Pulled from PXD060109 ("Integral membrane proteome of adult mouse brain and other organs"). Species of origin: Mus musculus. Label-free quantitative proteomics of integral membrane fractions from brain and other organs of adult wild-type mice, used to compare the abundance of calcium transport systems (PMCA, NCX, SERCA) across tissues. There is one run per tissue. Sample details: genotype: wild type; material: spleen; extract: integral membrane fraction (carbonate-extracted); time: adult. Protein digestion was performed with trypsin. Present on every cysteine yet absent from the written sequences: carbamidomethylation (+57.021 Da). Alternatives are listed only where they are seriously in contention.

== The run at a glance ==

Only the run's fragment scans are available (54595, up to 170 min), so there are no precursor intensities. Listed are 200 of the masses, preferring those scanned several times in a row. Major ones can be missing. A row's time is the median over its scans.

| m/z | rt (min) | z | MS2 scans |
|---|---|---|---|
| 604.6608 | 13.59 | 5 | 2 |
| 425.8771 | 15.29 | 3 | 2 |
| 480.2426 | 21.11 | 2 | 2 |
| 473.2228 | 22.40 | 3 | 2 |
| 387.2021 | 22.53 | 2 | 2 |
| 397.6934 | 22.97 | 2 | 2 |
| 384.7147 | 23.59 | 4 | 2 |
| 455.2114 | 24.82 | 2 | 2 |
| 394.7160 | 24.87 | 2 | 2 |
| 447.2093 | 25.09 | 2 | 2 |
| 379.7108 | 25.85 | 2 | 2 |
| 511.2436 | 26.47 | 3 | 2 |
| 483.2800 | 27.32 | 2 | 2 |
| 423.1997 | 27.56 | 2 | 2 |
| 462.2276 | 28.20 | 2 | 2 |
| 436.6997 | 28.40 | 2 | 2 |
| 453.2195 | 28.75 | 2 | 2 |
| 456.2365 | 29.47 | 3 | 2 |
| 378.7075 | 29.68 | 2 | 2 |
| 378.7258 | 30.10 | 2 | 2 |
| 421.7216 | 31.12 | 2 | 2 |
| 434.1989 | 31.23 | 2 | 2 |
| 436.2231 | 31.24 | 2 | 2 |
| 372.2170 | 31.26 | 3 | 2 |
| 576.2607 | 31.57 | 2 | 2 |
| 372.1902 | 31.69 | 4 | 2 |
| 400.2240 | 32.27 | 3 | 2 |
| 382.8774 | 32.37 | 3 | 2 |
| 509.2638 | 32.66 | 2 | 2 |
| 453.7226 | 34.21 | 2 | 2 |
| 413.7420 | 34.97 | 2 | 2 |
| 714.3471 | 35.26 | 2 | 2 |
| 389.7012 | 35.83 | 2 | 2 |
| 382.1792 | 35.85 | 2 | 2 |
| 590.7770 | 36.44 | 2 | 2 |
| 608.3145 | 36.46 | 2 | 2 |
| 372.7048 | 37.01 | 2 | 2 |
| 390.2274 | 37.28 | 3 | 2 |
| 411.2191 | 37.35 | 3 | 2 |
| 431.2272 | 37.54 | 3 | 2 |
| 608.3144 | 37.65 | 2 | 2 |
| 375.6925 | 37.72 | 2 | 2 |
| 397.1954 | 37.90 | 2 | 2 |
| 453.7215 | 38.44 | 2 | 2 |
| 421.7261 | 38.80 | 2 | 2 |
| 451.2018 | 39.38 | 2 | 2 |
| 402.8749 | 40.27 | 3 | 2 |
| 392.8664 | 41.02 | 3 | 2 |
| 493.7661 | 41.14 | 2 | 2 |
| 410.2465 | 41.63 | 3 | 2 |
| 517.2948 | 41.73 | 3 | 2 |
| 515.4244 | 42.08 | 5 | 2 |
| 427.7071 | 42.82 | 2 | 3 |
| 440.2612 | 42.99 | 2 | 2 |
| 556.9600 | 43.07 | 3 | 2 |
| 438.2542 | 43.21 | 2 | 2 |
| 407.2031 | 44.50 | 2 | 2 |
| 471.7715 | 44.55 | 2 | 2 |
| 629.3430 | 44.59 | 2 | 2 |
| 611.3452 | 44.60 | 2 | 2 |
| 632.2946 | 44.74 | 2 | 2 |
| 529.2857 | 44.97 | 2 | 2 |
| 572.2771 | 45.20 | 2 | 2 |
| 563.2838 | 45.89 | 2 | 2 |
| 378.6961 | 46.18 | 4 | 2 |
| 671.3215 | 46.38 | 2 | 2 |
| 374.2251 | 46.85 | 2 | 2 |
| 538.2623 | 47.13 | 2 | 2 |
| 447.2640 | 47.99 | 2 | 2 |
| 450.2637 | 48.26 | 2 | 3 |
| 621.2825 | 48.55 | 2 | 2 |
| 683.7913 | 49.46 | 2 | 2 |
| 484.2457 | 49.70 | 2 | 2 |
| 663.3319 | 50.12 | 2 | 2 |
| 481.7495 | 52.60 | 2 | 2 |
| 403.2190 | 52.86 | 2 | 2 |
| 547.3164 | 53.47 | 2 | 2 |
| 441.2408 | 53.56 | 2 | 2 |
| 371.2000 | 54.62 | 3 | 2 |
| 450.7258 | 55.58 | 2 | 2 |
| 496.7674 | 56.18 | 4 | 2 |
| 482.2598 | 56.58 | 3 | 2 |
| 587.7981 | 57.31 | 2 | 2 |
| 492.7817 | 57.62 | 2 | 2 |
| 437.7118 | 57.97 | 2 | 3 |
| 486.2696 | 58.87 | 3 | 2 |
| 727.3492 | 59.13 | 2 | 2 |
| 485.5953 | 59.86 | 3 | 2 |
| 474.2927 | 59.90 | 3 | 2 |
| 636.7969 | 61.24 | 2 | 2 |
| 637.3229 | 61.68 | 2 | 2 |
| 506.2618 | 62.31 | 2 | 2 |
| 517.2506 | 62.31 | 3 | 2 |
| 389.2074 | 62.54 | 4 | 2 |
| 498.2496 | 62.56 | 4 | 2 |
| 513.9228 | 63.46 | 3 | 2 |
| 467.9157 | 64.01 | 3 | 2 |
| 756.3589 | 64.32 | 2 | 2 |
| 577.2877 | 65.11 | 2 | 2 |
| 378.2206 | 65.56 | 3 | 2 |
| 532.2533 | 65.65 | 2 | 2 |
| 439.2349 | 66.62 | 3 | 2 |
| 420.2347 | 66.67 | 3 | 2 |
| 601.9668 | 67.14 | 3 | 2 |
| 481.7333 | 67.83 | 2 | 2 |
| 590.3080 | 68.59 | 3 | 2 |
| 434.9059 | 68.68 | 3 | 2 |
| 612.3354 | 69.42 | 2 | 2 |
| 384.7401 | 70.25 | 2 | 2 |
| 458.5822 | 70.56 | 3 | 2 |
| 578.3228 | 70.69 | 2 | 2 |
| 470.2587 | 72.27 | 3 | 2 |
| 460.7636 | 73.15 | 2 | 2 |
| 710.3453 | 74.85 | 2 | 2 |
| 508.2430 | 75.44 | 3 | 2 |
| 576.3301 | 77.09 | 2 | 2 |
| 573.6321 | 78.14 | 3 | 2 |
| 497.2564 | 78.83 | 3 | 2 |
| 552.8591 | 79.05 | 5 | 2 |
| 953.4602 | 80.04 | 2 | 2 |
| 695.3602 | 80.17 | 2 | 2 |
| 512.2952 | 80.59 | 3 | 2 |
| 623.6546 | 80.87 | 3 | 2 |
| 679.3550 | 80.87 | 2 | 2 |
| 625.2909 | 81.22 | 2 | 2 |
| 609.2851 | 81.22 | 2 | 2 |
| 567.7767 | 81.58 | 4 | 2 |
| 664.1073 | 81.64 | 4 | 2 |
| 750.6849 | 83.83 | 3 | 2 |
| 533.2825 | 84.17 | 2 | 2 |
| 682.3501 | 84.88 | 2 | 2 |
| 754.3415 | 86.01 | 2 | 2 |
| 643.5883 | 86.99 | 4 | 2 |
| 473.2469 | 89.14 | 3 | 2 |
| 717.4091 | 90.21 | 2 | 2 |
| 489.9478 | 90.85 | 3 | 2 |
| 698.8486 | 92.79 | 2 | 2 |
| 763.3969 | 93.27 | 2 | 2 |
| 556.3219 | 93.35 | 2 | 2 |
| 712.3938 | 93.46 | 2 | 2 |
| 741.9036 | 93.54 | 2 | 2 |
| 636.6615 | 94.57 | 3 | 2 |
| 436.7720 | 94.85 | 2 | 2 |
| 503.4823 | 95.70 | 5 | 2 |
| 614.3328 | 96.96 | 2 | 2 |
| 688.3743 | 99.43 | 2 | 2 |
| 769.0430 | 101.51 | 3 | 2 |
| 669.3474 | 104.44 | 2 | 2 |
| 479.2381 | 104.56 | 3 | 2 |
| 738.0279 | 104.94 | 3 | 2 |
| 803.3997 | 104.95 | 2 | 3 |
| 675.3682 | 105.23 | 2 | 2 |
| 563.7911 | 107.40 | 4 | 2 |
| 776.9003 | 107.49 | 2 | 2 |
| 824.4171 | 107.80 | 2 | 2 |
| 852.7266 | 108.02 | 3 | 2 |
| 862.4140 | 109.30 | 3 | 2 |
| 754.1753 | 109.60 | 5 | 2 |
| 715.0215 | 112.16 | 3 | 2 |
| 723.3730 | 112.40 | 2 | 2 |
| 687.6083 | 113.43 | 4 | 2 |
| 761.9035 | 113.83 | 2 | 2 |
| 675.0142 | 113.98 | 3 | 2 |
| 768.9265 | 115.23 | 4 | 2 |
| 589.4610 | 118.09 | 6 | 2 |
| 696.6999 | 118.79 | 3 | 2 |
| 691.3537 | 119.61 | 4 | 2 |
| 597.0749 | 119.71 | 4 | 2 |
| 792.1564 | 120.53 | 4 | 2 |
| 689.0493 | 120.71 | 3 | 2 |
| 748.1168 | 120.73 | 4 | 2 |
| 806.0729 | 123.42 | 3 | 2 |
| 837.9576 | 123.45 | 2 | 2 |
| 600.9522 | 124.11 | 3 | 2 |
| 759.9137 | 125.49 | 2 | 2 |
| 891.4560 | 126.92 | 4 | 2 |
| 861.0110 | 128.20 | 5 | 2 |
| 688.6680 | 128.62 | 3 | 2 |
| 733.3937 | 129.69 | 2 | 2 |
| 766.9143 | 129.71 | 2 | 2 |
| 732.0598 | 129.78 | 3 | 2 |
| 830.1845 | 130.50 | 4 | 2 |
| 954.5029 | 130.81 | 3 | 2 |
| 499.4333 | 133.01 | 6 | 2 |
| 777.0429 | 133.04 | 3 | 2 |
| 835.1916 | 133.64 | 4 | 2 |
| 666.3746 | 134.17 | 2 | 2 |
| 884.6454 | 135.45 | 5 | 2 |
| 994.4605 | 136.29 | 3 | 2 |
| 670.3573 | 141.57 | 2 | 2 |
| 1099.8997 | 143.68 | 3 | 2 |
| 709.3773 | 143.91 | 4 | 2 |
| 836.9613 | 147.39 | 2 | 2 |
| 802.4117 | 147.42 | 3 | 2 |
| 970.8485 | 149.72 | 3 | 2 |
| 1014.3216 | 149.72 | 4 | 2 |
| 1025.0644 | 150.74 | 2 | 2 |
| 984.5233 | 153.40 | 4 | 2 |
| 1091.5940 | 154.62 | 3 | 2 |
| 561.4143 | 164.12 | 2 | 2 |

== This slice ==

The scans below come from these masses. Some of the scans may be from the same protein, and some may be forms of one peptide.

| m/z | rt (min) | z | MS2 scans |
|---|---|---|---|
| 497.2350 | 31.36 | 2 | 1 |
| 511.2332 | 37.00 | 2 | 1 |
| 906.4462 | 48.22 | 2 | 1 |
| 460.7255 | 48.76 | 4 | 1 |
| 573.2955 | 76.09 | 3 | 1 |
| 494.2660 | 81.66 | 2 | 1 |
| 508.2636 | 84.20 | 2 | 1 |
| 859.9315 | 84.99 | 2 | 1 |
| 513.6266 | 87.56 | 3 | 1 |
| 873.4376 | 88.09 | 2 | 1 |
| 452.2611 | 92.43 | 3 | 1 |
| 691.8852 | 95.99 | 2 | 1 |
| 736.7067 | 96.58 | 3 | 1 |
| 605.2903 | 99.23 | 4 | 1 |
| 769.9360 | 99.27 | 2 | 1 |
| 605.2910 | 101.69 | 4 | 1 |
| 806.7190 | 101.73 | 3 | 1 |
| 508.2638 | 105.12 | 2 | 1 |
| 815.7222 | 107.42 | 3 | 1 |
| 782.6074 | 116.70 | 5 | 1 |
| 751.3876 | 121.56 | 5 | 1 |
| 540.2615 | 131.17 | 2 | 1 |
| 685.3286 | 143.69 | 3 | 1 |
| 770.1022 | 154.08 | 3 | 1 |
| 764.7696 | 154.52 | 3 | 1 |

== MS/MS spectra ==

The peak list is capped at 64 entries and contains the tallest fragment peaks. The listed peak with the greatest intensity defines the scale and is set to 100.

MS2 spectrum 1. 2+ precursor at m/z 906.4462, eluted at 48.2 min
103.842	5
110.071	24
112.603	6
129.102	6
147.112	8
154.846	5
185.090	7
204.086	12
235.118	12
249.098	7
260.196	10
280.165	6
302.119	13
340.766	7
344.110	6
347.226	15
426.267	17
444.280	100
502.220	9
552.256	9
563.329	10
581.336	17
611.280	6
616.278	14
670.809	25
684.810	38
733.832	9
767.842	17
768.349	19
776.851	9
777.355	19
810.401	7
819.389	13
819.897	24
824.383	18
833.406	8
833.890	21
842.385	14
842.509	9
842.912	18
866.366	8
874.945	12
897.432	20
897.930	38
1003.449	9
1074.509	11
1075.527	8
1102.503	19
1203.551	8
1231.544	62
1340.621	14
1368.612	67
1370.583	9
Explained peaks:
ion	m/z
y1+ +K	147.11
y2+ +L	260.20
y3+ +S	347.23
y4+ +P	444.28
y5+ +H	581.34
b7+	866.37
b8+ +H	1003.45
b8++	502.22
b9+ +V	1102.50
b10+ +E	1231.54
b10++	616.28
b11+ +H	1368.61
b11++	684.81
b13++ +PS	776.85
b14++ +L	833.41
y1-H2O+	129.10
y4-H2O+	426.27
y5-H2O+	563.33
y14-H2O++	819.39
y14-NH3++	819.90
b13-H2O++	767.84
b13-NH3++	768.35
b14-H2O++	824.38
a9+	1074.51
a10+	1203.55
a11+	1340.62
precursor-H2O++	897.43
precursor-NH3++	897.93
PS internal	185.09
HP internal	235.12
immonium H	110.07
First choice: RGEVYTCHVEHPSLK
ID confidence: almost certain
Competing matches: n/a
Protein: H-2 class II histocompatibility antigen, A beta chain (H2-Ab1, P14483) (or a close relative)

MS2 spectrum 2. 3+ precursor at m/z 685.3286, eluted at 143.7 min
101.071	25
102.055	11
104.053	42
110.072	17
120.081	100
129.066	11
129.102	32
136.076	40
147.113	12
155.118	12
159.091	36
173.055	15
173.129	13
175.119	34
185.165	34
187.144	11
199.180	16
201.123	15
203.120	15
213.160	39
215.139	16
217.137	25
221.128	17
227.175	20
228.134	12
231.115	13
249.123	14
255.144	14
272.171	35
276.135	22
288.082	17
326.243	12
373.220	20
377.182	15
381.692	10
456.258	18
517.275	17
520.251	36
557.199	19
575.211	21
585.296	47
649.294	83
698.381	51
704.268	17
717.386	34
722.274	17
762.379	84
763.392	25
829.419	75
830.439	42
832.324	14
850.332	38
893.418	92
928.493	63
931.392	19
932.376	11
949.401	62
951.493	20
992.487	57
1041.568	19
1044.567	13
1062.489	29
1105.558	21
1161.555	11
Explained peaks:
ion	m/z
y1+ +R	175.12
y2+ +P	272.17
y3+ +T	373.22
y4+ +M[Oxidation]	520.25
y5+ +E	649.29
y6+ +L	762.38
y6++	381.69
y7+ +M	893.42
y8+ +V	992.49
y9+ +L	1105.56
b2+ +N[Deamidated]G	173.06
b3+ +D	288.08
b5+ +WT	575.21
b6+ +F	722.27
b7+ +Q	850.33
b8+ +V	949.40
b9+ +L	1062.49
b10+ +V	1161.56
y2-NH3+	255.14
y4-CH4SO+	456.26
y5-CH4SO+	585.30
y6-CH4SO+	698.38
y7-CH4SO+	829.42
y8-CH4SO+	928.49
y9-CH4SO+	1041.57
b5-H2O+	557.20
b6-H2O+	704.27
b7-H2O+	832.32
b8-H2O+	931.39
b8-NH3+	932.38
VL-CO internal	185.17
VM-CO internal	203.12
VL internal	213.16
TF-CO internal	221.13
QV internal	228.13
VM internal	231.12
TF internal	249.12
FQ internal	276.14
TFQ internal	377.18
immonium Q	101.07
immonium E	102.06
immonium M	104.05
immonium F	120.08
immonium W	159.09
First choice: N[Deamidated]GDWTFQVLVMLEM[Oxidation]TPR
ID confidence: almost certain
Competing matches: n/a
Protein: H-2 class II histocompatibility antigen, A beta chain (H2-Ab1, P14483) (or a close relative)

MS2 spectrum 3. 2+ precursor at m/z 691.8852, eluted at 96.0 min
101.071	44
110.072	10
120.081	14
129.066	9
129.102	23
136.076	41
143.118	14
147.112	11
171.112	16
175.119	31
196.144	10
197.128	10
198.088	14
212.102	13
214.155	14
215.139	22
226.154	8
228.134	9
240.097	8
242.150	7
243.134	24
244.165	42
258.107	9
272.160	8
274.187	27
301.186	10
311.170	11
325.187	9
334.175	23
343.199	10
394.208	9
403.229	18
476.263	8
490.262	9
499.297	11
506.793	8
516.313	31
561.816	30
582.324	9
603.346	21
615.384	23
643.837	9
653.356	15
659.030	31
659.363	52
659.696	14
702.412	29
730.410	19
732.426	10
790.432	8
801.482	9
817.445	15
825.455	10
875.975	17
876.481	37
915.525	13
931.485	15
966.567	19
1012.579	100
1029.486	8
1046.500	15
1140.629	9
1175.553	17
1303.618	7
Explained peaks:
ion	m/z
y1+ +R	175.12
y3+ +LS[Formyl]	403.23
y4+ +S	490.26
y5+ +I	603.35
y6+ +V	702.41
y7+ +V	801.48
y8+ +N	915.53
y9+ +P	1012.58
y9++	506.79
y10+ +Q	1140.63
b2+ +LE	243.13
y10-H2O++	561.82
b8-NH3+	876.48
a2+	215.14
a3+	343.20
PNV internal	311.17
immonium Q	101.07
First choice: LEQPNVVISLS[Formyl]R
ID confidence: more likely than not
Competing matches: LEQPNVVIS[Formyl]LSR (less likely)
Protein: H-2 class II histocompatibility antigen, A beta chain (H2-Ab1, P14483) (or a close relative)

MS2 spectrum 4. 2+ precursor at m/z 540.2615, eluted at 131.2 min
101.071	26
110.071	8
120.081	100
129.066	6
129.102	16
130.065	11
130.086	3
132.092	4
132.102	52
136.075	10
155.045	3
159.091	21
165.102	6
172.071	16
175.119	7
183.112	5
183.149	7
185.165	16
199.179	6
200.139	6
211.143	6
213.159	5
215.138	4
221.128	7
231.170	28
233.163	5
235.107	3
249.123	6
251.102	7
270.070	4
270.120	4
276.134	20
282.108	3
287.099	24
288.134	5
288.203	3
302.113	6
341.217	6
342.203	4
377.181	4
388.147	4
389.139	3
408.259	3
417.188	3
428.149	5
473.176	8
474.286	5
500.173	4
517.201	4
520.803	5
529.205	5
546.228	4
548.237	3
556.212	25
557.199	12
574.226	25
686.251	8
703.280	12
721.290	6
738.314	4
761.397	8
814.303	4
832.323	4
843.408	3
Explained peaks:
ion	m/z
y1+ +L	132.10
y2+ +V	231.17
b2+ +NG	172.07
b3+ +D	287.10
b4+ +W	473.18
b5+ +T	574.23
b6+ +F	721.29
y2-H2O+	213.16
y3-H2O+	341.22
y3-NH3+	342.20
b2-NH3+	155.05
b3-NH3+	270.07
b5-H2O+	556.21
b5-NH3+	557.20
b6-H2O+	703.28
b7-NH3+	832.32
a5+	546.23
TF-CO internal	221.13
TF internal	249.12
FQ internal	276.13
WT internal	288.13
DW internal	302.11
TFQ internal	377.18
immonium Q	101.07
immonium F	120.08
immonium W	159.09
First choice: NGDWTFQVL
ID confidence: almost certain
Competing matches: n/a
Protein: H-2 class II histocompatibility antigen, A beta chain (H2-Ab1, P14483) (or a close relative)

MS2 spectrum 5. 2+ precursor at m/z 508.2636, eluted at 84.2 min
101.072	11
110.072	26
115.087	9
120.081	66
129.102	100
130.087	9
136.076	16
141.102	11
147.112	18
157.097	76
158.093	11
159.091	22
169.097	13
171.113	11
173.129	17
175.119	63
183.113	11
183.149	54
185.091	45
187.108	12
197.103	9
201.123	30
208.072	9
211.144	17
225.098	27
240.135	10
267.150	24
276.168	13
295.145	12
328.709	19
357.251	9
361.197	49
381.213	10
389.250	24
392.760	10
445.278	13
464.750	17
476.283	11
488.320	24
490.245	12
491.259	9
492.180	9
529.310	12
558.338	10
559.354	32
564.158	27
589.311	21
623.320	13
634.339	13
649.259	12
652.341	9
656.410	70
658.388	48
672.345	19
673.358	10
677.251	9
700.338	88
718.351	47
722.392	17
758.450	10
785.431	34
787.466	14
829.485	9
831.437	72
Explained peaks:
ion	m/z
y1+ +R	175.12
y2+ +W	361.20
y3+ +E	490.25
y4+ +V	589.31
y5+ +T[Formyl]	718.35
y6+ +I	831.44
y7++ +P	464.75
b2+ +SP	185.09
y1-NH3+	158.09
y5-H2O+	700.34
a2+	157.10
immonium W	159.09
First choice: SPIT[Formyl]VEWR
ID confidence: highly likely
Competing matches: n/a
Protein: H-2 class II histocompatibility antigen, A beta chain (H2-Ab1, P14483) (or a close relative)

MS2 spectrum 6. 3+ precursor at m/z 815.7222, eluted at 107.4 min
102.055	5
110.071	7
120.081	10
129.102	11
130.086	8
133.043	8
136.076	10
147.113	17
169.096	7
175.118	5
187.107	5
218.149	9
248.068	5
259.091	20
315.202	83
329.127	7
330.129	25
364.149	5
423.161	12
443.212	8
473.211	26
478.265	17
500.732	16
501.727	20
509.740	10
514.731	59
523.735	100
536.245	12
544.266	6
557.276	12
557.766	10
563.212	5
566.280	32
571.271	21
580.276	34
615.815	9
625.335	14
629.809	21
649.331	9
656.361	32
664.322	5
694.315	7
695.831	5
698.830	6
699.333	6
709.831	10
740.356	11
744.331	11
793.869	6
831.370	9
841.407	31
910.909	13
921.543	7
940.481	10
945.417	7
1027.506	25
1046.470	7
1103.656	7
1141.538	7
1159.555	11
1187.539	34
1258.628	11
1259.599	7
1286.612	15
Explained peaks:
ion	m/z
y1+ +K	147.11
y2+ +A	218.15
y3+ +P	315.20
y4+ +Y	478.27
y5+ +F	625.34
y6+ +D	740.36
y7+ +T	841.41
y8+ +V	940.48
y9+ +S	1027.51
y10+ +C	1187.54
y11+ +V	1286.61
b2+ +[Formyl]-TE	259.09
b3+ +A	330.13
b4+ +L	443.21
b6+ +NH	694.32
b7+ +H	831.37
b8+ +N	945.42
b8++	473.21
b9+ +T	1046.47
b9++	523.74
b10+ +L	1159.56
b10++	580.28
b11+ +V	1258.63
b11++	629.81
b12++ +C	709.83
b16++	910.91
y1-H2O+	129.10
y1-NH3+	130.09
b9-H2O++	514.73
b10-H2O+	1141.54
b10-H2O++	571.27
b13-H2O++	744.33
b14-H2O++	793.87
a1+	102.06
PA internal	169.10
SV internal	187.11
CS internal	248.07
TDF internal	364.15
immonium H	110.07
immonium F	120.08
immonium C(cam)	133.04
immonium Y	136.08
First choice: [Formyl]-TEALNHHNTLVCSVTDFYPAK
ID confidence: more likely than not
Competing matches: T[Formyl]EALNHHNTLVCSVTDFYPAK (less likely)
Protein: H-2 class II histocompatibility antigen, A beta chain (H2-Ab1, P14483) (or a close relative)

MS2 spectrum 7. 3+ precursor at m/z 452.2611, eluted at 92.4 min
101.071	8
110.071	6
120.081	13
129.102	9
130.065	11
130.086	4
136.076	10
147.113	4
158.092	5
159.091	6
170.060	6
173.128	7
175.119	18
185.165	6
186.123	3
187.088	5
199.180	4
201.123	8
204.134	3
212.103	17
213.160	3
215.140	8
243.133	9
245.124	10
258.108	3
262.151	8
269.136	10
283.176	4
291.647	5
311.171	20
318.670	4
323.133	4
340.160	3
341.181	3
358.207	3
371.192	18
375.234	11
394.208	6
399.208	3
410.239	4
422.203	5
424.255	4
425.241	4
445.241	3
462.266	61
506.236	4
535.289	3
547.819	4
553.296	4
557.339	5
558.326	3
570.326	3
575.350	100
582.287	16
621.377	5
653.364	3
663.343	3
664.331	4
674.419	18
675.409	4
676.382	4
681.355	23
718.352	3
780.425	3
Explained peaks:
ion	m/z
y1+ +R	175.12
y2+ +S	262.15
y3+ +L	375.23
y4+ +S	462.27
y5+ +I	575.35
y6+ +V	674.42
b2+ +LE	243.13
b3+ +Q	371.19
b5+ +PN	582.29
b6+ +V	681.36
b7+ +V	780.43
y1-NH3+	158.09
y2-NH3+	245.12
y3-NH3+	358.21
y4-NH3+	445.24
y5-H2O+	557.34
y5-NH3+	558.33
y10-H2O++	547.82
b6-H2O+	663.34
b6-NH3+	664.33
a2+	215.14
a6+	653.36
IS-CO internal	173.13
VI-CO internal	185.17
IS internal	201.12
PN internal	212.10
VI internal	213.16
EQ internal	258.11
PNV internal	311.17
QPN internal	340.16
PNVV internal	410.24
immonium Q	101.07
First choice: LEQPNVVISLSR
ID confidence: almost certain
Competing matches: n/a
Protein: H-2 class II histocompatibility antigen, A beta chain (H2-Ab1, P14483) (or a close relative)

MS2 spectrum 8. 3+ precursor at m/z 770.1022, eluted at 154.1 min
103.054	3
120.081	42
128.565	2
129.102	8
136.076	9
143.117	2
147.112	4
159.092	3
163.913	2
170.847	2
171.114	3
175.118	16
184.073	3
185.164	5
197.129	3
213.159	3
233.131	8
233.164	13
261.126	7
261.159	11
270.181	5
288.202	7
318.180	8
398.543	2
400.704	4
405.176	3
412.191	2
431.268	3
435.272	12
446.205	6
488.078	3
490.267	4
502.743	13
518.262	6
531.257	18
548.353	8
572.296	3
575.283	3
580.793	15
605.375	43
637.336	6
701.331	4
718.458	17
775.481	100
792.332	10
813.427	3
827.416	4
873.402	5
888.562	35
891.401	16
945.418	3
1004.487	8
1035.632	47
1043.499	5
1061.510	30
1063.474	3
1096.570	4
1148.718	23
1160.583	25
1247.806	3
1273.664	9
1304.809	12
Explained peaks:
ion	m/z
y1+ +R	175.12
y2+ +I	288.20
y3+ +F	435.27
y4+ +L	548.35
y5+ +G	605.38
y6+ +L	718.46
y7+ +G	775.48
y8+ +L	888.56
y9+ +F	1035.63
y10+ +I	1148.72
y12+ +GV	1304.81
b2+ +M[Oxidation]L	261.13
b4+ +SG	405.18
b5+ +I	518.26
b6+ +G	575.28
b8+ +GC	792.33
b9+ +V	891.40
b10+ +L	1004.49
b11+ +G	1061.51
b12+ +V	1160.58
b13+ +I	1273.66
b2-CH4SO+	197.13
b9-H2O+	873.40
b11-H2O+	1043.50
a2+	233.13
a5+	490.27
GI-CO internal	143.12
GI internal	171.11
VL-CO internal	185.16
VL internal	213.16
IF-CO internal	233.16
IF internal	261.16
VLG internal	270.18
FLG internal	318.18
immonium F	120.08
First choice: M[Oxidation]LSGIGGCVLGVIFLGLGLFIR
ID confidence: almost certain
Competing matches: n/a
Protein: H-2 class II histocompatibility antigen, A beta chain (H2-Ab1, P14483) (or a close relative)

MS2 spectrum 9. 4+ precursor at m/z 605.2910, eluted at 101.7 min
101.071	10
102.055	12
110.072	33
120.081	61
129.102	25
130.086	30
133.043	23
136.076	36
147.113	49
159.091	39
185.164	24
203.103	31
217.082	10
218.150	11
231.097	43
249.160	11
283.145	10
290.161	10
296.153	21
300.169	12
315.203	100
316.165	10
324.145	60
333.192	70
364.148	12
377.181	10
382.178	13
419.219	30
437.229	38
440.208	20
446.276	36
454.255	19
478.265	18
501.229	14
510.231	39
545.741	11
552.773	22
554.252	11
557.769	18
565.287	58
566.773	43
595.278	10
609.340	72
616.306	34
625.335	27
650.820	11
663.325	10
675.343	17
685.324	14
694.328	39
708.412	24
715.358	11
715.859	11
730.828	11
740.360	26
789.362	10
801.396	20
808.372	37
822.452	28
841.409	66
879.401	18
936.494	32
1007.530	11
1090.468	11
Explained peaks:
ion	m/z
y1+ +K	147.11
y2+ +A	218.15
y3+ +P	315.20
y4+ +Y	478.27
y5+ +F	625.34
y6+ +D	740.36
y7+ +T	841.41
b2+ +TE	231.10
b9++	510.23
b10++ +L	566.77
b11++ +V	616.31
y1-H2O+	129.10
y1-NH3+	130.09
b9-H2O++	501.23
b10-H2O++	557.77
b13-H2O++	730.83
a2+	203.10
TD internal	217.08
TDF internal	364.15
immonium E	102.06
immonium H	110.07
immonium F	120.08
immonium C(cam)	133.04
immonium Y	136.08
First choice: TEALN[Deamidated]HHNTLVCSVTDFYPAK
ID confidence: about even
Competing matches: TEALNHHN[Deamidated]TLVCSVTDFYPAK (less likely)
Protein: H-2 class II histocompatibility antigen, A beta chain (H2-Ab1, P14483) (or a close relative)

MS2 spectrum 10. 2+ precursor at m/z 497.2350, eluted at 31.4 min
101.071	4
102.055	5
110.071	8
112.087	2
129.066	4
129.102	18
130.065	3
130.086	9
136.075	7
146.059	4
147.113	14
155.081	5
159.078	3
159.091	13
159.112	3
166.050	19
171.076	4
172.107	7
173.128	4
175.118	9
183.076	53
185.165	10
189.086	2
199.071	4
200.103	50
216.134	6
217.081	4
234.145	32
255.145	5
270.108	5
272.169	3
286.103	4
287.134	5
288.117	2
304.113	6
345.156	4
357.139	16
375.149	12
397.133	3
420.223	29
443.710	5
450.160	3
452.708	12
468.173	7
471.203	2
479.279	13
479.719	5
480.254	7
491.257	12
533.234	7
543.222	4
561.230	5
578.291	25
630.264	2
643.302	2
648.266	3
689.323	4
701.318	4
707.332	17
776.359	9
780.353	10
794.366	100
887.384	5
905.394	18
Explained peaks:
ion	m/z
y1+ +K	147.11
y2+ +S	234.15
y3+ +W	420.22
y4+ +A	491.26
y5+ +S	578.29
y6+ +E	707.33
y7+ +S	794.37
b2+ +AQ	200.10
b3+ +S	287.13
y1-H2O+	129.10
y1-NH3+	130.09
y2-H2O+	216.13
y6-H2O+	689.32
y7-H2O+	776.36
y8-NH3+	905.39
y8-H2O++	452.71
b2-NH3+	183.08
b3-NH3+	270.11
a2+	172.11
SE-CO internal	189.09
SE-H2O internal	199.07
SE internal	217.08
SES-H2O internal	286.10
ESA internal	288.12
SES internal	304.11
SAW internal	345.16
SESA internal	375.15
immonium Q	101.07
immonium E	102.06
immonium W	159.09
First choice: AQSESAWSK
ID confidence: almost certain
Competing matches: n/a
Protein: H-2 class II histocompatibility antigen, A beta chain (H2-Ab1, P14483)

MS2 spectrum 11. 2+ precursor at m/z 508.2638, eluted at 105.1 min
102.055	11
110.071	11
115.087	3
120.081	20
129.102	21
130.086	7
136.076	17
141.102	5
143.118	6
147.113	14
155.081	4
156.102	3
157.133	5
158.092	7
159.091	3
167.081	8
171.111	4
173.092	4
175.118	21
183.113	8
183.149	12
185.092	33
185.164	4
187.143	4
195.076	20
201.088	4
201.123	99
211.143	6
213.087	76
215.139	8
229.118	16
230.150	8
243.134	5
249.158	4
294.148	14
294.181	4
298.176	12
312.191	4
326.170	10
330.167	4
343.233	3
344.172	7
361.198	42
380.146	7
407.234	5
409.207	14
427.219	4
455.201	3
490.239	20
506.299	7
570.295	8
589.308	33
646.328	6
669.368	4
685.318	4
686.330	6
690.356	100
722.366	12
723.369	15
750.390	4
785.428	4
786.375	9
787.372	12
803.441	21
Same precursor as scan 5, but 21 min later. A modification may sit on another residue here, which would move the fragments between the two sites. Shared peaks include scan 5's y1+, y2+, y3+ and y4+.
Explained peaks:
ion	m/z
y1+ +R	175.12
y2+ +W	361.20
y3+ +E	490.24
y4+ +V	589.31
y5+ +T	690.36
y6+ +I	803.44
b2+ +[Formyl]-SP	213.09
b3+ +I	326.17
b4+ +T	427.22
y1-NH3+	158.09
y2-NH3+	344.17
y6-H2O+	785.43
b2-H2O+	195.08
b4-H2O+	409.21
a2+	185.09
a3+	298.18
TV-H2O internal	183.11
PI-CO internal	183.15
IT-CO internal	187.14
TV internal	201.12
PI internal	211.14
IT internal	215.14
VE internal	229.12
PIT-H2O internal	294.18
PIT internal	312.19
TVE internal	330.17
immonium E	102.06
immonium W	159.09
First choice: [Formyl]-SPITVEWR
ID confidence: more likely than not
Competing matches: S[Formyl]PITVEWR (less likely)
Protein: H-2 class II histocompatibility antigen, A beta chain (H2-Ab1, P14483) (or a close relative)

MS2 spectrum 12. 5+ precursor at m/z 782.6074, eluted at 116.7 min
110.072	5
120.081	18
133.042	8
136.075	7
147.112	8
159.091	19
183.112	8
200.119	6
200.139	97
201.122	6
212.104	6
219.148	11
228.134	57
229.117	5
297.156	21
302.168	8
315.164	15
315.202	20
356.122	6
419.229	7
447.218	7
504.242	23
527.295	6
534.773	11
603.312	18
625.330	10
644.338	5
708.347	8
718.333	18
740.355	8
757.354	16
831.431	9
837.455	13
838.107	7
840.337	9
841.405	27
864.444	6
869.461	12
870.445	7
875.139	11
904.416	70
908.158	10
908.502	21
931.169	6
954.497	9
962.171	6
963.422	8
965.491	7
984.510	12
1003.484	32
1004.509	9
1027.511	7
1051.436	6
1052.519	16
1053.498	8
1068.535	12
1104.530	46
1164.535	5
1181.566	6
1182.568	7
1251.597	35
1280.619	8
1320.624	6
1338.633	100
Explained peaks:
ion	m/z
y1+ +K	147.11
y3+ +PA	315.20
y5+ +FY	625.33
y6+ +D	740.36
y7+ +T	841.41
y9+ +SV	1027.51
b3++ +RLE	200.12
b4+ +Q	527.30
b7+ +PNV	837.46
b7++	419.23
b23+++	875.14
b24+++ +V	908.16
y2-H2O+	200.14
y2-NH3+	201.12
immonium H	110.07
immonium F	120.08
immonium C(cam)	133.04
immonium Y	136.08
First choice: RLEQPNVVISLSRTEALNHHNTLVCSVTDFYPAK
ID confidence: highly likely
Competing matches: n/a
Protein: H-2 class II histocompatibility antigen, A beta chain (H2-Ab1, P14483) (or a close relative)

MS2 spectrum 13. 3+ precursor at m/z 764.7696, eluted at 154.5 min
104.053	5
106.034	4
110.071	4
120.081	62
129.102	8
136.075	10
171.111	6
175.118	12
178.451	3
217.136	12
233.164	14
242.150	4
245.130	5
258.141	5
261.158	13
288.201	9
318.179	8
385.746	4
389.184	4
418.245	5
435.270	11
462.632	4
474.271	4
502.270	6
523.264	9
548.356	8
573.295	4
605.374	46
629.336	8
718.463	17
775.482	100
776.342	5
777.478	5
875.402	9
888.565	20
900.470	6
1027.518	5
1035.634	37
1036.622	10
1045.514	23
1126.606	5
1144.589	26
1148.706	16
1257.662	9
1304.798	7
Relative to scan 8, the neutral mass is about 16.00 Da lighter. Recurring here: scan 8's y4+, y5+, y6+, y7+, y8+, y9+, y10+ and y12+. Moved by the same mass: scan 8's b2+ to 245.13, b4+ to 389.18, b5+ to 502.27, b8+ to 776.34, b9+ to 875.40.
Explained peaks:
ion	m/z
y1+ +R	175.12
y2+ +I	288.20
y3+ +F	435.27
y4+ +L	548.36
y5+ +G	605.37
y6+ +L	718.46
y7+ +G	775.48
y8+ +L	888.57
y9+ +F	1035.63
y10+ +I	1148.71
y12+ +GV	1304.80
b2+ +ML	245.13
b4+ +SG	389.18
b5+ +I	502.27
b8+ +GGC	776.34
b9+ +V	875.40
b11+ +LG	1045.51
b12+ +V	1144.59
b13+ +I	1257.66
y3-NH3+	418.25
b11-H2O+	1027.52
a2+	217.14
a5+	474.27
GI internal	171.11
IF-CO internal	233.16
IF internal	261.16
FLG internal	318.18
immonium M	104.05
immonium F	120.08
First choice: MLSGIGGCVLGVIFLGLGLFIR
ID confidence: almost certain
Competing matches: n/a
Protein: H-2 class II histocompatibility antigen, A beta chain (H2-Ab1, P14483) (or a close relative)

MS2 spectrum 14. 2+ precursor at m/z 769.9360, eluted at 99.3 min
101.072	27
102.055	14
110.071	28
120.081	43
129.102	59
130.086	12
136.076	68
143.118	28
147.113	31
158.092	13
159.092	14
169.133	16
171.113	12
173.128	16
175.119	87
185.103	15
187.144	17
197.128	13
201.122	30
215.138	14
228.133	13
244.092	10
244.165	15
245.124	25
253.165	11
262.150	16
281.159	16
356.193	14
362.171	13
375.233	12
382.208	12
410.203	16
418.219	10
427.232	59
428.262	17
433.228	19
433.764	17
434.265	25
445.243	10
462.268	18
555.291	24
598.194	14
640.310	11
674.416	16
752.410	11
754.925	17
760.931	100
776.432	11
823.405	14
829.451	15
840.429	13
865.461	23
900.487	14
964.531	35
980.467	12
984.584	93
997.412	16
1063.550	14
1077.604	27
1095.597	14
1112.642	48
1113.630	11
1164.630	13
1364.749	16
Against scan 7, this peptide measures about 184.10 Da heavier. Shared peaks include that scan's y1+, y2+, y3+, y4+ and y6+. Moved by the same mass: that scan's b2+ to 427.23 (b3+ here), b3+ to 555.29 (b4+ here), b6+ to 865.46 (b7+ here), b7+ to 964.53 (b8+ here).
Explained peaks:
ion	m/z
y1+ +R	175.12
y2+ +S	262.15
y3+ +L	375.23
y4+ +S	462.27
y6+ +VI	674.42
y9+ +PNV	984.58
y10+ +Q	1112.64
b1+ +[Formyl]-R	185.10
b3+ +LE	427.23
b4+ +Q	555.29
b7+ +PNV	865.46
b7++	433.23
b8+ +V	964.53
b9+ +I	1077.60
b10+ +S	1164.63
b12+ +LS	1364.75
y1-NH3+	158.09
y2-NH3+	245.12
y4-NH3+	445.24
y10-NH3+	1095.60
b2-NH3+	281.16
b3-NH3+	410.20
precursor-H2O++	760.93
IS-CO internal	173.13
IS internal	201.12
immonium Q	101.07
immonium E	102.06
First choice: [Formyl]-RLEQPNVVISLSR
ID confidence: highly likely
Competing matches: n/a
Protein: H-2 class II histocompatibility antigen, A beta chain (H2-Ab1, P14483) (or a close relative)

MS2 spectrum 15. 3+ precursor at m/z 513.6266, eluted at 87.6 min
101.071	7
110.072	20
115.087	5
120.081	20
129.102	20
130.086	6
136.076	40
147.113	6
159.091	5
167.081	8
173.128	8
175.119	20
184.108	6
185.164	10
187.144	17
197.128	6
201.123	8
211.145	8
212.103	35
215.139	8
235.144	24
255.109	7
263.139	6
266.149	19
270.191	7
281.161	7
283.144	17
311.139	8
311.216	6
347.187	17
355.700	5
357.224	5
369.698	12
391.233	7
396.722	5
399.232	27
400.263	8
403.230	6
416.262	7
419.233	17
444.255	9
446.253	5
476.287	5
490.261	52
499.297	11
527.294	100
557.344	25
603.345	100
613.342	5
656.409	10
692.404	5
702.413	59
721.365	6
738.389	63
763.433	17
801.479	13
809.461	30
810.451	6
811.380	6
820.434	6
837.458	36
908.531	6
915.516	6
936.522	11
Compared with scan 12, this peptide measures about 2370.14 Da lighter. Shared peaks include that scan's b4+, b7+ and b7++.
Explained peaks:
ion	m/z
y1+ +R	175.12
y3+ +LS[Formyl]	403.23
y4+ +S	490.26
y5+ +I	603.35
y6+ +V	702.41
y7+ +V	801.48
y8+ +N	915.52
b2+ +RL	270.19
b3+ +E	399.23
b4+ +Q	527.29
b6+ +PN	738.39
b6++	369.70
b7+ +V	837.46
b7++	419.23
b8+ +V	936.52
b6-NH3+	721.37
b7-NH3+	820.43
a4+	499.30
a7+	809.46
a8+	908.53
IS-CO internal	173.13
PN-CO internal	184.11
IS internal	201.12
PN internal	212.10
immonium Q	101.07
First choice: RLEQPNVVISLS[Formyl]R
ID confidence: more likely than not
Competing matches: RLEQPNVVIS[Formyl]LSR (less likely)
Protein: H-2 class II histocompatibility antigen, A beta chain (H2-Ab1, P14483) (or a close relative)

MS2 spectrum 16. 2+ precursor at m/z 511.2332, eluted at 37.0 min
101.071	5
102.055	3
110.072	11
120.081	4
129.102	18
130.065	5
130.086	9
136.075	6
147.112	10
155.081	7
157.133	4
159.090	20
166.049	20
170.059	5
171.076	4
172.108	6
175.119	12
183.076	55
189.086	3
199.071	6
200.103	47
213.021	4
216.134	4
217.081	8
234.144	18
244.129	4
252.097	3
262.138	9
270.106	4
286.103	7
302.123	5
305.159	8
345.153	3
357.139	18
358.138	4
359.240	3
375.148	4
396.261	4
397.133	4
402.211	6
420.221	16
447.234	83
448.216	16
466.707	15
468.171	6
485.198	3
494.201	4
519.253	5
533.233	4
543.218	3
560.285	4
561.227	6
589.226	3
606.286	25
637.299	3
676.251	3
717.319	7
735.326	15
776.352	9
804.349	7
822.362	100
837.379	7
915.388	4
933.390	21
Against scan 10, the neutral mass is about 28.00 Da heavier. The peaks in common include that scan's b2+ and y1+. Moved by the same mass: that scan's y2+ to 262.14, y3+ to 448.22, y4+ to 519.25, y5+ to 606.29, y6+ to 735.33.
Explained peaks:
ion	m/z
y1+ +K	147.11
y2+ +S[Formyl]	262.14
y3+ +W	448.22
y4+ +A	519.25
y5+ +S	606.29
y6+ +E	735.33
y7+ +S	822.36
b2+ +AQ	200.10
y1-H2O+	129.10
y1-NH3+	130.09
y2-H2O+	244.13
y6-H2O+	717.32
y7-H2O+	804.35
y8-NH3+	933.39
y8-H2O++	466.71
b2-NH3+	183.08
b3-NH3+	270.11
b5-H2O+	485.20
a2+	172.11
SE-CO internal	189.09
SE-H2O internal	199.07
SE internal	217.08
SAW internal	345.15
SESA internal	375.15
immonium Q	101.07
immonium E	102.06
immonium W	159.09
First choice: AQSESAWS[Formyl]K
ID confidence: more likely than not
Competing matches: n/a
Protein: H-2 class II histocompatibility antigen, A beta chain (H2-Ab1, P14483), if the peptide is right

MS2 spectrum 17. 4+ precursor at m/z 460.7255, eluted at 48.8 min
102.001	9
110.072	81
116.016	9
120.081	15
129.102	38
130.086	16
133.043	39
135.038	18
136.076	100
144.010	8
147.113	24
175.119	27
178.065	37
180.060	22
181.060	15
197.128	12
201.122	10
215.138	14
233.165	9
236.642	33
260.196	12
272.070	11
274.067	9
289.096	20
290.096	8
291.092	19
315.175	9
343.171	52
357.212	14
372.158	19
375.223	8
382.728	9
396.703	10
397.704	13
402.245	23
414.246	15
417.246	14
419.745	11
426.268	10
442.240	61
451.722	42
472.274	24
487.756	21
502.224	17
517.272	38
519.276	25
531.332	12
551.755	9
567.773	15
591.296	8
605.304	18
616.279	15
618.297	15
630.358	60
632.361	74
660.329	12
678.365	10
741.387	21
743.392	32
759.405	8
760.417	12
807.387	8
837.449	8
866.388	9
Against scan 1, the neutral mass is about 28.00 Da heavier. Shared peaks include that scan's b8++, b10++, y1+ and y2+. Moved by the same mass: scan 1's y3+ to 375.22, y4+ to 472.27.
Explained peaks:
ion	m/z
y1+ +K	147.11
y2+ +L	260.20
y3+ +S[Formyl]	375.22
y4+ +P	472.27
y4++	236.64
y7+ +VEH	837.45
y8++ +H	487.76
y9++ +C	567.77
y10++ +T	618.30
b3+ +RGE	343.17
b4+ +V	442.24
b5+ +Y	605.30
b7+ +TC	866.39
b8++ +H	502.22
b9++ +V	551.76
b10++ +E	616.28
y1-H2O+	129.10
y1-NH3+	130.09
y3-H2O+	357.21
a3+	315.18
a4+	414.25
immonium H	110.07
immonium C(cam)	133.04
immonium Y	136.08
First choice: RGEVYTCHVEHPS[Formyl]LK
ID confidence: highly likely
Competing matches: n/a
Protein: H-2 class II histocompatibility antigen, A beta chain (H2-Ab1, P14483) (or a close relative)

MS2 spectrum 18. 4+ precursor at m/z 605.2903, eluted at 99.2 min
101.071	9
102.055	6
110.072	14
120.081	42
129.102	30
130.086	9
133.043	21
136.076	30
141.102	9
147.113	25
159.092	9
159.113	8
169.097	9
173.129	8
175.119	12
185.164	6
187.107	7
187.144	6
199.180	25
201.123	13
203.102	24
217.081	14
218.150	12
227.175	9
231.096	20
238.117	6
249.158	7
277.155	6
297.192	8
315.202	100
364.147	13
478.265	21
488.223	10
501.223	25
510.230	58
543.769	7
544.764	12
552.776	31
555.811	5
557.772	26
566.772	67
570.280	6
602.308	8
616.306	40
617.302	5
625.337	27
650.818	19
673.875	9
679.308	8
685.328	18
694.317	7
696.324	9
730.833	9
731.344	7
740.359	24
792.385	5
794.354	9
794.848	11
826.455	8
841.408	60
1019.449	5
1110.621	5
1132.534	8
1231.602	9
Relative to scan 12, this peptide measures about 1490.87 Da lighter. The peaks in common include that scan's y1+, y3+, y5+, y6+ and y7+.
Explained peaks:
ion	m/z
y1+ +K	147.11
y2+ +A	218.15
y3+ +P	315.20
y4+ +Y	478.27
y5+ +F	625.34
y6+ +D	740.36
y7+ +T	841.41
b2+ +TE	231.10
b9+	1019.45
b9++	510.23
b10+ +L	1132.53
b10++	566.77
b11+ +V	1231.60
b11++	616.31
b12++ +C	696.32
y1-H2O+	129.10
y1-NH3+	130.09
y2-NH3+	201.12
y3-H2O+	297.19
b9-H2O++	501.22
b10-H2O++	557.77
b13-H2O++	730.83
a2+	203.10
PA-CO internal	141.10
SV-CO internal	159.11
PA internal	169.10
SV internal	187.11
TD internal	217.08
TDF internal	364.15
immonium E	102.06
immonium H	110.07
immonium F	120.08
immonium C(cam)	133.04
immonium Y	136.08
First choice: TEALN[Deamidated]HHNTLVCSVTDFYPAK
ID confidence: about even
Competing matches: TEALNHHN[Deamidated]TLVCSVTDFYPAK (about even)
Protein: H-2 class II histocompatibility antigen, A beta chain (H2-Ab1, P14483) (or a close relative)

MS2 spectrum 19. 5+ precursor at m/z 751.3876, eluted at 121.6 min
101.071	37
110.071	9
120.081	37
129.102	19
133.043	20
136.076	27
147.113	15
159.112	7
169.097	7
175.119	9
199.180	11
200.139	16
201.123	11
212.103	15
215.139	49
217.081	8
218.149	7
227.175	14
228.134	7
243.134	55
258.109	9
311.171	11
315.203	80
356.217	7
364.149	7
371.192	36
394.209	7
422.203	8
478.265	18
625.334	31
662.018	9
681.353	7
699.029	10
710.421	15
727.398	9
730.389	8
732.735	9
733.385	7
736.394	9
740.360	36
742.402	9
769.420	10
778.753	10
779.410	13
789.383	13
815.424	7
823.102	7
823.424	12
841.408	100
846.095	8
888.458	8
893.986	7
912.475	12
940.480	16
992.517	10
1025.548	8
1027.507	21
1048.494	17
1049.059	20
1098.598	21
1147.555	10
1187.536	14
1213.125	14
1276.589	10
Compared with scan 12, the neutral mass is about 156.10 Da lighter. Recurring here: that scan's y1+, y3+, y5+, y6+, y7+ and y9+. Shifted by that mass, divided by the ion's charge: that scan's b4+ to 371.19 (b3+ here), b7+ to 681.35 (b6+ here), b23+++ to 823.10 (b22+++ here).
Explained peaks:
ion	m/z
y1+ +K	147.11
y2+ +A	218.15
y3+ +P	315.20
y4+ +Y	478.27
y5+ +F	625.33
y6+ +D	740.36
y7+ +T	841.41
y8+ +V	940.48
y9+ +S	1027.51
y10+ +C	1187.54
b2+ +LE	243.13
b3+ +Q	371.19
b6+ +PNV	681.35
b22+++	823.10
y1-H2O+	129.10
y2-H2O+	200.14
y2-NH3+	201.12
a2+	215.14
PA internal	169.10
PN internal	212.10
TD internal	217.08
LN internal	228.13
EQ internal	258.11
PNV internal	311.17
TDF internal	364.15
immonium Q	101.07
immonium H	110.07
immonium F	120.08
immonium C(cam)	133.04
immonium Y	136.08
First choice: LEQPNVVISLSRTEALNHHNTLVCSVTDFYPAK
ID confidence: highly likely
Competing matches: n/a
Protein: H-2 class II histocompatibility antigen, A beta chain (H2-Ab1, P14483) (or a close relative)
Another precursor seems to contribute: ILEVCVWDAELR, 2+, precursor 751.89. Ions: y1+ 175.12, b2+ 227.18, b3+ 356.22, y6+ 789.38, y7+ 888.46, y9+ 1147.56, y10+ 1276.59

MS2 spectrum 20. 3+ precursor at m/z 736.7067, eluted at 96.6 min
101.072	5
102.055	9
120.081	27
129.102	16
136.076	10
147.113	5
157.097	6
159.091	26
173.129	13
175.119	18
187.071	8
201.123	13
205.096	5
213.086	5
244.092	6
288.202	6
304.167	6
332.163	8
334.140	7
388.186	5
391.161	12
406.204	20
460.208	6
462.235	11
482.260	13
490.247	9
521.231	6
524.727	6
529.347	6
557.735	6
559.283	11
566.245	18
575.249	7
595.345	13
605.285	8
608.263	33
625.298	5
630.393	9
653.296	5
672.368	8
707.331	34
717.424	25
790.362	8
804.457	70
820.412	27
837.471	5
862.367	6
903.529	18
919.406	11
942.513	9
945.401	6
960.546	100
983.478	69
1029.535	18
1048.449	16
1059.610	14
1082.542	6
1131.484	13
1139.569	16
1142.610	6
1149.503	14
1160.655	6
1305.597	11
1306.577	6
Explained peaks:
ion	m/z
y1+ +R	175.12
y2+ +I	288.20
y4+ +QL	529.35
y5+ +T	630.39
y6+ +S	717.42
y7+ +S	804.46
y8+ +V	903.53
y9+ +G	960.55
y10+ +V	1059.61
y11+ +T	1160.66
b3+ +WFR	490.25
b4+ +N[Deamidated]	605.29
b6+ +GQ	790.36
b7+ +E	919.41
b7++	460.21
b8+ +E	1048.45
b8++	524.73
b9+ +T	1149.50
b9++	575.25
b11+ +VG	1305.60
b11++	653.30
b9-H2O+	1131.48
b9-H2O++	566.25
VG-CO internal	129.10
VG internal	157.10
TV-CO internal	173.13
TV internal	201.12
immonium Q	101.07
immonium E	102.06
immonium F	120.08
immonium W	159.09
First choice: WFRN[Deamidated]GQEETVGVSSTQLIR
ID confidence: highly likely
Competing matches: n/a
Protein: H-2 class II histocompatibility antigen, A beta chain (H2-Ab1, P14483) (or a close relative)

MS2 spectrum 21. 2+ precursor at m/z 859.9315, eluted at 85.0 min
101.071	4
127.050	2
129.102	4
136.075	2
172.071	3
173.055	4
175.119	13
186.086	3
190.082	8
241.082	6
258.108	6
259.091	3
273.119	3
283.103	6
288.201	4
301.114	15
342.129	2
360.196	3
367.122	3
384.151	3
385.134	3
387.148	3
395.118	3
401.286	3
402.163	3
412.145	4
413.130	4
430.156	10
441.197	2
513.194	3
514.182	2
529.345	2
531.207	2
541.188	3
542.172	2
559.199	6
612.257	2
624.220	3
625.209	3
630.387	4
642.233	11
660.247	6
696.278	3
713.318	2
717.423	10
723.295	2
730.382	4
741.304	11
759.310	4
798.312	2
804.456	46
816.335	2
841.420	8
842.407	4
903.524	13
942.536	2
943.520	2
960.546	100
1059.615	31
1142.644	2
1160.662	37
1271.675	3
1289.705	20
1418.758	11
Against scan 20, this peptide measures about 489.25 Da lighter. Shared peaks include that scan's y4+, y5+, y6+, y7+, y8+, y9+, y10+ and y11+. Moved by the same mass: that scan's b6+ to 301.11 (b3+ here), b7+ to 430.16 (b4+ here), b8+ to 559.20 (b5+ here), b9+ to 660.25 (b6+ here), b11+ to 816.34 (b8+ here).
Explained peaks:
ion	m/z
y1+ +R	175.12
y2+ +I	288.20
y3+ +L	401.29
y4+ +Q	529.35
y5+ +T	630.39
y6+ +S	717.42
y7+ +S	804.46
y8+ +V	903.52
y9+ +G	960.55
y10+ +V	1059.62
y11+ +T	1160.66
y12+ +E	1289.71
y13+ +E	1418.76
b2+ +N[Deamidated]G	173.06
b3+ +Q	301.11
b4+ +E	430.16
b5+ +E	559.20
b6+ +T	660.25
b7+ +V	759.31
b8+ +G	816.34
y9-H2O+	942.54
y9-NH3+	943.52
y11-H2O+	1142.64
b3-H2O+	283.10
b4-H2O+	412.15
b4-NH3+	413.13
b5-H2O+	541.19
b5-NH3+	542.17
b6-H2O+	642.23
b7-H2O+	741.30
a3+	273.12
a4+	402.16
a5+	531.21
GQ internal	186.09
EE-H2O internal	241.08
QE internal	258.11
EE internal	259.09
QEE internal	387.15
immonium Q	101.07
First choice: N[Deamidated]GQEETVGVSSTQLIR
ID confidence: almost certain
Competing matches: n/a
Protein: H-2 class II histocompatibility antigen, A beta chain (H2-Ab1, P14483) (or a close relative)

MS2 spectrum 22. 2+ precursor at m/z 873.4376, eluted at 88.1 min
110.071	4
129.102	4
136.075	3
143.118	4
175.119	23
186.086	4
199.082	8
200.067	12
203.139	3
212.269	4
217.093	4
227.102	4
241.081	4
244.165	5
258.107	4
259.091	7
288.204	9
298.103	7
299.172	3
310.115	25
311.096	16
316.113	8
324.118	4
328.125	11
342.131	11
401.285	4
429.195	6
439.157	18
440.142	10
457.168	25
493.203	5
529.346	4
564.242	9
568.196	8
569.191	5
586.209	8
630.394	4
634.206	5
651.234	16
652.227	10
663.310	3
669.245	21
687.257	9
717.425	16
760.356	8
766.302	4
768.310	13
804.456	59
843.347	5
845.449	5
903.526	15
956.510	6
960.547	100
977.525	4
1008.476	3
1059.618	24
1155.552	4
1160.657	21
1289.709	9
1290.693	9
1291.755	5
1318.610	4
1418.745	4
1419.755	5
Compared with scan 21, the neutral mass is about 27.01 Da heavier. Shared peaks include scan 21's y6+, y7+, y8+, y9+, y10+, y11+, y12+ and y13+. Moved by the same mass: scan 21's b2+ to 200.07, b3+ to 328.13, b4+ to 457.17, b5+ to 586.21, b6+ to 687.26.
Explained peaks:
ion	m/z
y1+ +R	175.12
y2+ +I	288.20
y3+ +L	401.29
y4+ +Q	529.35
y5+ +T	630.39
y6+ +S	717.43
y7+ +S	804.46
y8+ +V	903.53
y9+ +G	960.55
y10+ +V	1059.62
y11+ +T	1160.66
y12+ +E	1289.71
y13+ +E	1418.75
b2+ +[Formyl]-NG	200.07
b3+ +Q	328.13
b4+ +E	457.17
b5+ +E	586.21
b6+ +T	687.26
b8+ +VG	843.35
b3-H2O+	310.12
b3-NH3+	311.10
b4-H2O+	439.16
b4-NH3+	440.14
b5-H2O+	568.20
b6-H2O+	669.25
b7-H2O+	768.31
GQ internal	186.09
EE-H2O internal	241.08
QE internal	258.11
EE internal	259.09
y13+ iso1	1419.76
First choice: [Formyl]-NGQEETVGVSSTQLIR
ID confidence: about even
Competing matches: n/a
Protein: H-2 class II histocompatibility antigen, A beta chain (H2-Ab1, P14483) (or a close relative), if the peptide is right

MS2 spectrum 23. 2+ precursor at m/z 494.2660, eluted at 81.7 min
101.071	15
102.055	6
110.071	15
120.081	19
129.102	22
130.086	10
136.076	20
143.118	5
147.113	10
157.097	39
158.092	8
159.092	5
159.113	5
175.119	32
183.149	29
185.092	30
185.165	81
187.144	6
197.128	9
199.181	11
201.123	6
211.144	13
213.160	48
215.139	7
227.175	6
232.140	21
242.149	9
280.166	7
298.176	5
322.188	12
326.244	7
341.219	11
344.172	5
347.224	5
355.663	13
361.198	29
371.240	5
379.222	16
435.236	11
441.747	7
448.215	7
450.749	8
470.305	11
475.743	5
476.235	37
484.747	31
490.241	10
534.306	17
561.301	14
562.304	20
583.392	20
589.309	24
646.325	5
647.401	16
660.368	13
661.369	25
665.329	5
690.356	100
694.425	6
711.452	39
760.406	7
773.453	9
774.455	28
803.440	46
Compared with scan 5, the neutral mass is about 28.00 Da lighter. Shared peaks include that scan's b2+, y1+, y2+, y3+ and y4+. Moved by the same mass, divided by the ion's charge: that scan's y5+ to 690.36, y6+ to 803.44, y7++ to 450.75.
Explained peaks:
ion	m/z
y1+ +R	175.12
y2+ +W	361.20
y3+ +E	490.24
y4+ +V	589.31
y5+ +T	690.36
y6+ +I	803.44
y7++ +P	450.75
b2+ +SP	185.09
b3+ +I	298.18
y1-NH3+	158.09
y2-NH3+	344.17
y7-H2O++	441.75
b3-H2O+	280.17
a2+	157.10
immonium E	102.06
immonium W	159.09
First choice: SPITVEWR
ID confidence: almost certain
Competing matches: n/a
Protein: H-2 class II histocompatibility antigen, A beta chain (H2-Ab1, P14483) (or a close relative)
Another precursor seems to contribute: VLIVITDGR, 2+, precursor 493.31. Ions: b2+ 213.16, y2+ 232.14, b3+ 326.24, y4+ 448.22, y5+ 561.30, y6+ 660.37, y7+ 773.45

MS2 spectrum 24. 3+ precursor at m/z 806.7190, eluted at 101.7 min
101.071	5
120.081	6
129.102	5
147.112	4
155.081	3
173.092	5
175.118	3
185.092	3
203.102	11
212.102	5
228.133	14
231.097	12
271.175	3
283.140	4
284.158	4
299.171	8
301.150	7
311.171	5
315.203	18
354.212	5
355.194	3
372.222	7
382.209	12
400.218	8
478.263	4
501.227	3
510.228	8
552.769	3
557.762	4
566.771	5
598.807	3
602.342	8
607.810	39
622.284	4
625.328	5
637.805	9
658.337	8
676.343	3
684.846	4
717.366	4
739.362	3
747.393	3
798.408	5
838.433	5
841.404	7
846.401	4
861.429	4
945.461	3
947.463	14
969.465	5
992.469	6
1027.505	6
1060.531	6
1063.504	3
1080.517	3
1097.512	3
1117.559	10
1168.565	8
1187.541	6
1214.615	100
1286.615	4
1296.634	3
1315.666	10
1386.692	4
Compared with scan 19, the neutral mass is about 1334.77 Da lighter. The peaks in common include that scan's y1+, y3+, y4+, y5+, y7+, y9+ and y10+.
Explained peaks:
ion	m/z
y1+ +K	147.11
y3+ +PA	315.20
y4+ +Y	478.26
y5+ +F	625.33
y7+ +TD	841.40
y9+ +SV	1027.51
y10+ +C	1187.54
y11+ +V	1286.62
b2+ +TE	231.10
b9++	510.23
b10++ +L	566.77
y1-H2O+	129.10
b9-H2O++	501.23
b10-H2O++	557.76
a2+	203.10
immonium F	120.08
First choice: TEALN[Deamidated]HHNTLVCSVTDFYPAK
ID confidence: about even
Competing matches: TEALNHHN[Deamidated]TLVCSVTDFYPAK (about even)
Protein: H-2 class II histocompatibility antigen, A beta chain (H2-Ab1, P14483) (or a close relative)

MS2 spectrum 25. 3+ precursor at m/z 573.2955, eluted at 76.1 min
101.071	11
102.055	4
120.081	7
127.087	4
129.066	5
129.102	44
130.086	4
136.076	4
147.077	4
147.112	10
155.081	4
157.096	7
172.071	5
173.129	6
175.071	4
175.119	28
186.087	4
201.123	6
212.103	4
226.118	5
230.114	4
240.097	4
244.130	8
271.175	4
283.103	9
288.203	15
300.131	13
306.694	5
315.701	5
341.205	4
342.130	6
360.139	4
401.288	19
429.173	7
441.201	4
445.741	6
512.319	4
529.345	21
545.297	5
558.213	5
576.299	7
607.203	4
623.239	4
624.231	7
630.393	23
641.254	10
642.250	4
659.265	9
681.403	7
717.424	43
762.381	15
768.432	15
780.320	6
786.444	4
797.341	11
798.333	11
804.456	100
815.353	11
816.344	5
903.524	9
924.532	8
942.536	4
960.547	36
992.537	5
Compared with scan 21, the neutral mass is about 0.98 Da lighter. Shared peaks include scan 21's y2+, y3+, y4+, y5+, y6+, y7+, y8+ and y9+. Shifted by that mass: scan 21's b2+ to 172.07, b3+ to 300.13, b4+ to 429.17, b5+ to 558.21, b6+ to 659.27.
Explained peaks:
ion	m/z
y1+ +R	175.12
y2+ +I	288.20
y3+ +L	401.29
y4+ +Q	529.35
y5+ +T	630.39
y5++	315.70
y6+ +S	717.42
y7+ +S	804.46
y8+ +V	903.52
y9+ +G	960.55
b2+ +NG	172.07
b3+ +Q	300.13
b4+ +E	429.17
b5+ +E	558.21
b6+ +T	659.27
b8+ +VG	815.35
y2-NH3+	271.18
y4-NH3+	512.32
y5-H2O++	306.69
y7-H2O+	786.44
y9-H2O+	942.54
b3-NH3+	283.10
b6-H2O+	641.25
b8-H2O+	797.34
b8-NH3+	798.33
VG-CO internal	129.10
SS-CO internal	147.08
VG internal	157.10
TV-CO internal	173.13
SS internal	175.07
GQ internal	186.09
TV internal	201.12
TQ-H2O internal	212.10
GVS-H2O internal	226.12
TQ internal	230.11
GVS internal	244.13
EET-H2O internal	342.13
EET internal	360.14
immonium Q	101.07
immonium E	102.06
First choice: NGQEETVGVSSTQLIR
ID confidence: almost certain
Competing matches: n/a
Protein: H-2 class II histocompatibility antigen, A beta chain (H2-Ab1, P14483) (or a close relative)

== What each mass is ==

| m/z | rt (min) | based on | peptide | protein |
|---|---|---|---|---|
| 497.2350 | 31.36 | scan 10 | AQSESAWSK | H2-Ab1 |
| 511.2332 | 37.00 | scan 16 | AQSESAWS[Formyl]K (uncertain) | H2-Ab1, if the peptide is right |
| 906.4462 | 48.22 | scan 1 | RGEVYTCHVEHPSLK | H2-Ab1 (or a close relative) |
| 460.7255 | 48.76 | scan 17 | RGEVYTCHVEHPS[Formyl]LK | H2-Ab1 (or a close relative) |
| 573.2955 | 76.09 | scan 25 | NGQEETVGVSSTQLIR | H2-Ab1 (or a close relative) |
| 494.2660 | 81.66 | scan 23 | SPITVEWR | H2-Ab1 (or a close relative) |
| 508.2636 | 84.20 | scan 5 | SPIT[Formyl]VEWR | H2-Ab1 (or a close relative) |
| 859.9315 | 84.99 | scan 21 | N[Deamidated]GQEETVGVSSTQLIR | H2-Ab1 (or a close relative) |
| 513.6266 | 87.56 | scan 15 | RLEQPNVVISLS[Formyl]R (site uncertain) | H2-Ab1 (or a close relative) |
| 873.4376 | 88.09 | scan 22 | [Formyl]-NGQEETVGVSSTQLIR (uncertain) | H2-Ab1 (or a close relative), if the peptide is right |
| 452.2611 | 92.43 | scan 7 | LEQPNVVISLSR | H2-Ab1 (or a close relative) |
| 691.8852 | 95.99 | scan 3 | LEQPNVVISLS[Formyl]R (site uncertain) | H2-Ab1 (or a close relative) |
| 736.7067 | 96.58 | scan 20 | WFRN[Deamidated]GQEETVGVSSTQLIR | H2-Ab1 (or a close relative) |
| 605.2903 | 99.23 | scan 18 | TEALN[Deamidated]HHNTLVCSVTDFYPAK (site uncertain) | H2-Ab1 (or a close relative) |
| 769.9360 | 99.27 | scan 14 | [Formyl]-RLEQPNVVISLSR | H2-Ab1 (or a close relative) |
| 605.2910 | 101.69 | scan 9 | TEALN[Deamidated]HHNTLVCSVTDFYPAK (site uncertain) | H2-Ab1 (or a close relative) |
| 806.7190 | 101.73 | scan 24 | TEALN[Deamidated]HHNTLVCSVTDFYPAK (site uncertain) | H2-Ab1 (or a close relative) |
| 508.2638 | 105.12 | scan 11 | [Formyl]-SPITVEWR (site uncertain) | H2-Ab1 (or a close relative) |
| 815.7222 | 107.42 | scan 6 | [Formyl]-TEALNHHNTLVCSVTDFYPAK (site uncertain) | H2-Ab1 (or a close relative) |
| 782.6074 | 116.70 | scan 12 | RLEQPNVVISLSRTEALNHHNTLVCSVTDFYPAK | H2-Ab1 (or a close relative) |
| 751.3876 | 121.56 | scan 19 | LEQPNVVISLSRTEALNHHNTLVCSVTDFYPAK | H2-Ab1 (or a close relative) |
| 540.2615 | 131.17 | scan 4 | NGDWTFQVL | H2-Ab1 (or a close relative) |
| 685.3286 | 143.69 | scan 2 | N[Deamidated]GDWTFQVLVMLEM[Oxidation]TPR | H2-Ab1 (or a close relative) |
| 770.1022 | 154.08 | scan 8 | M[Oxidation]LSGIGGCVLGVIFLGLGLFIR | H2-Ab1 (or a close relative) |
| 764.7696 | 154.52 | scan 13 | MLSGIGGCVLGVIFLGLGLFIR | H2-Ab1 (or a close relative) |

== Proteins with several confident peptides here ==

- Scans 1, 2, 3, 4, 5, 6, 7, 8, 9, 10, 11, 12, 13, 14, 15, 17, 18, 19, 20, 21, 23, 24 and 25: 13 peptides of H-2 class II histocompatibility antigen, A beta chain (H2-Ab1, P14483). These scans cover residues 121-154 and 159-248 of its 265 residues. 12 of the peptides could also come from a close relative. Scans 16 and 22 may belong here too.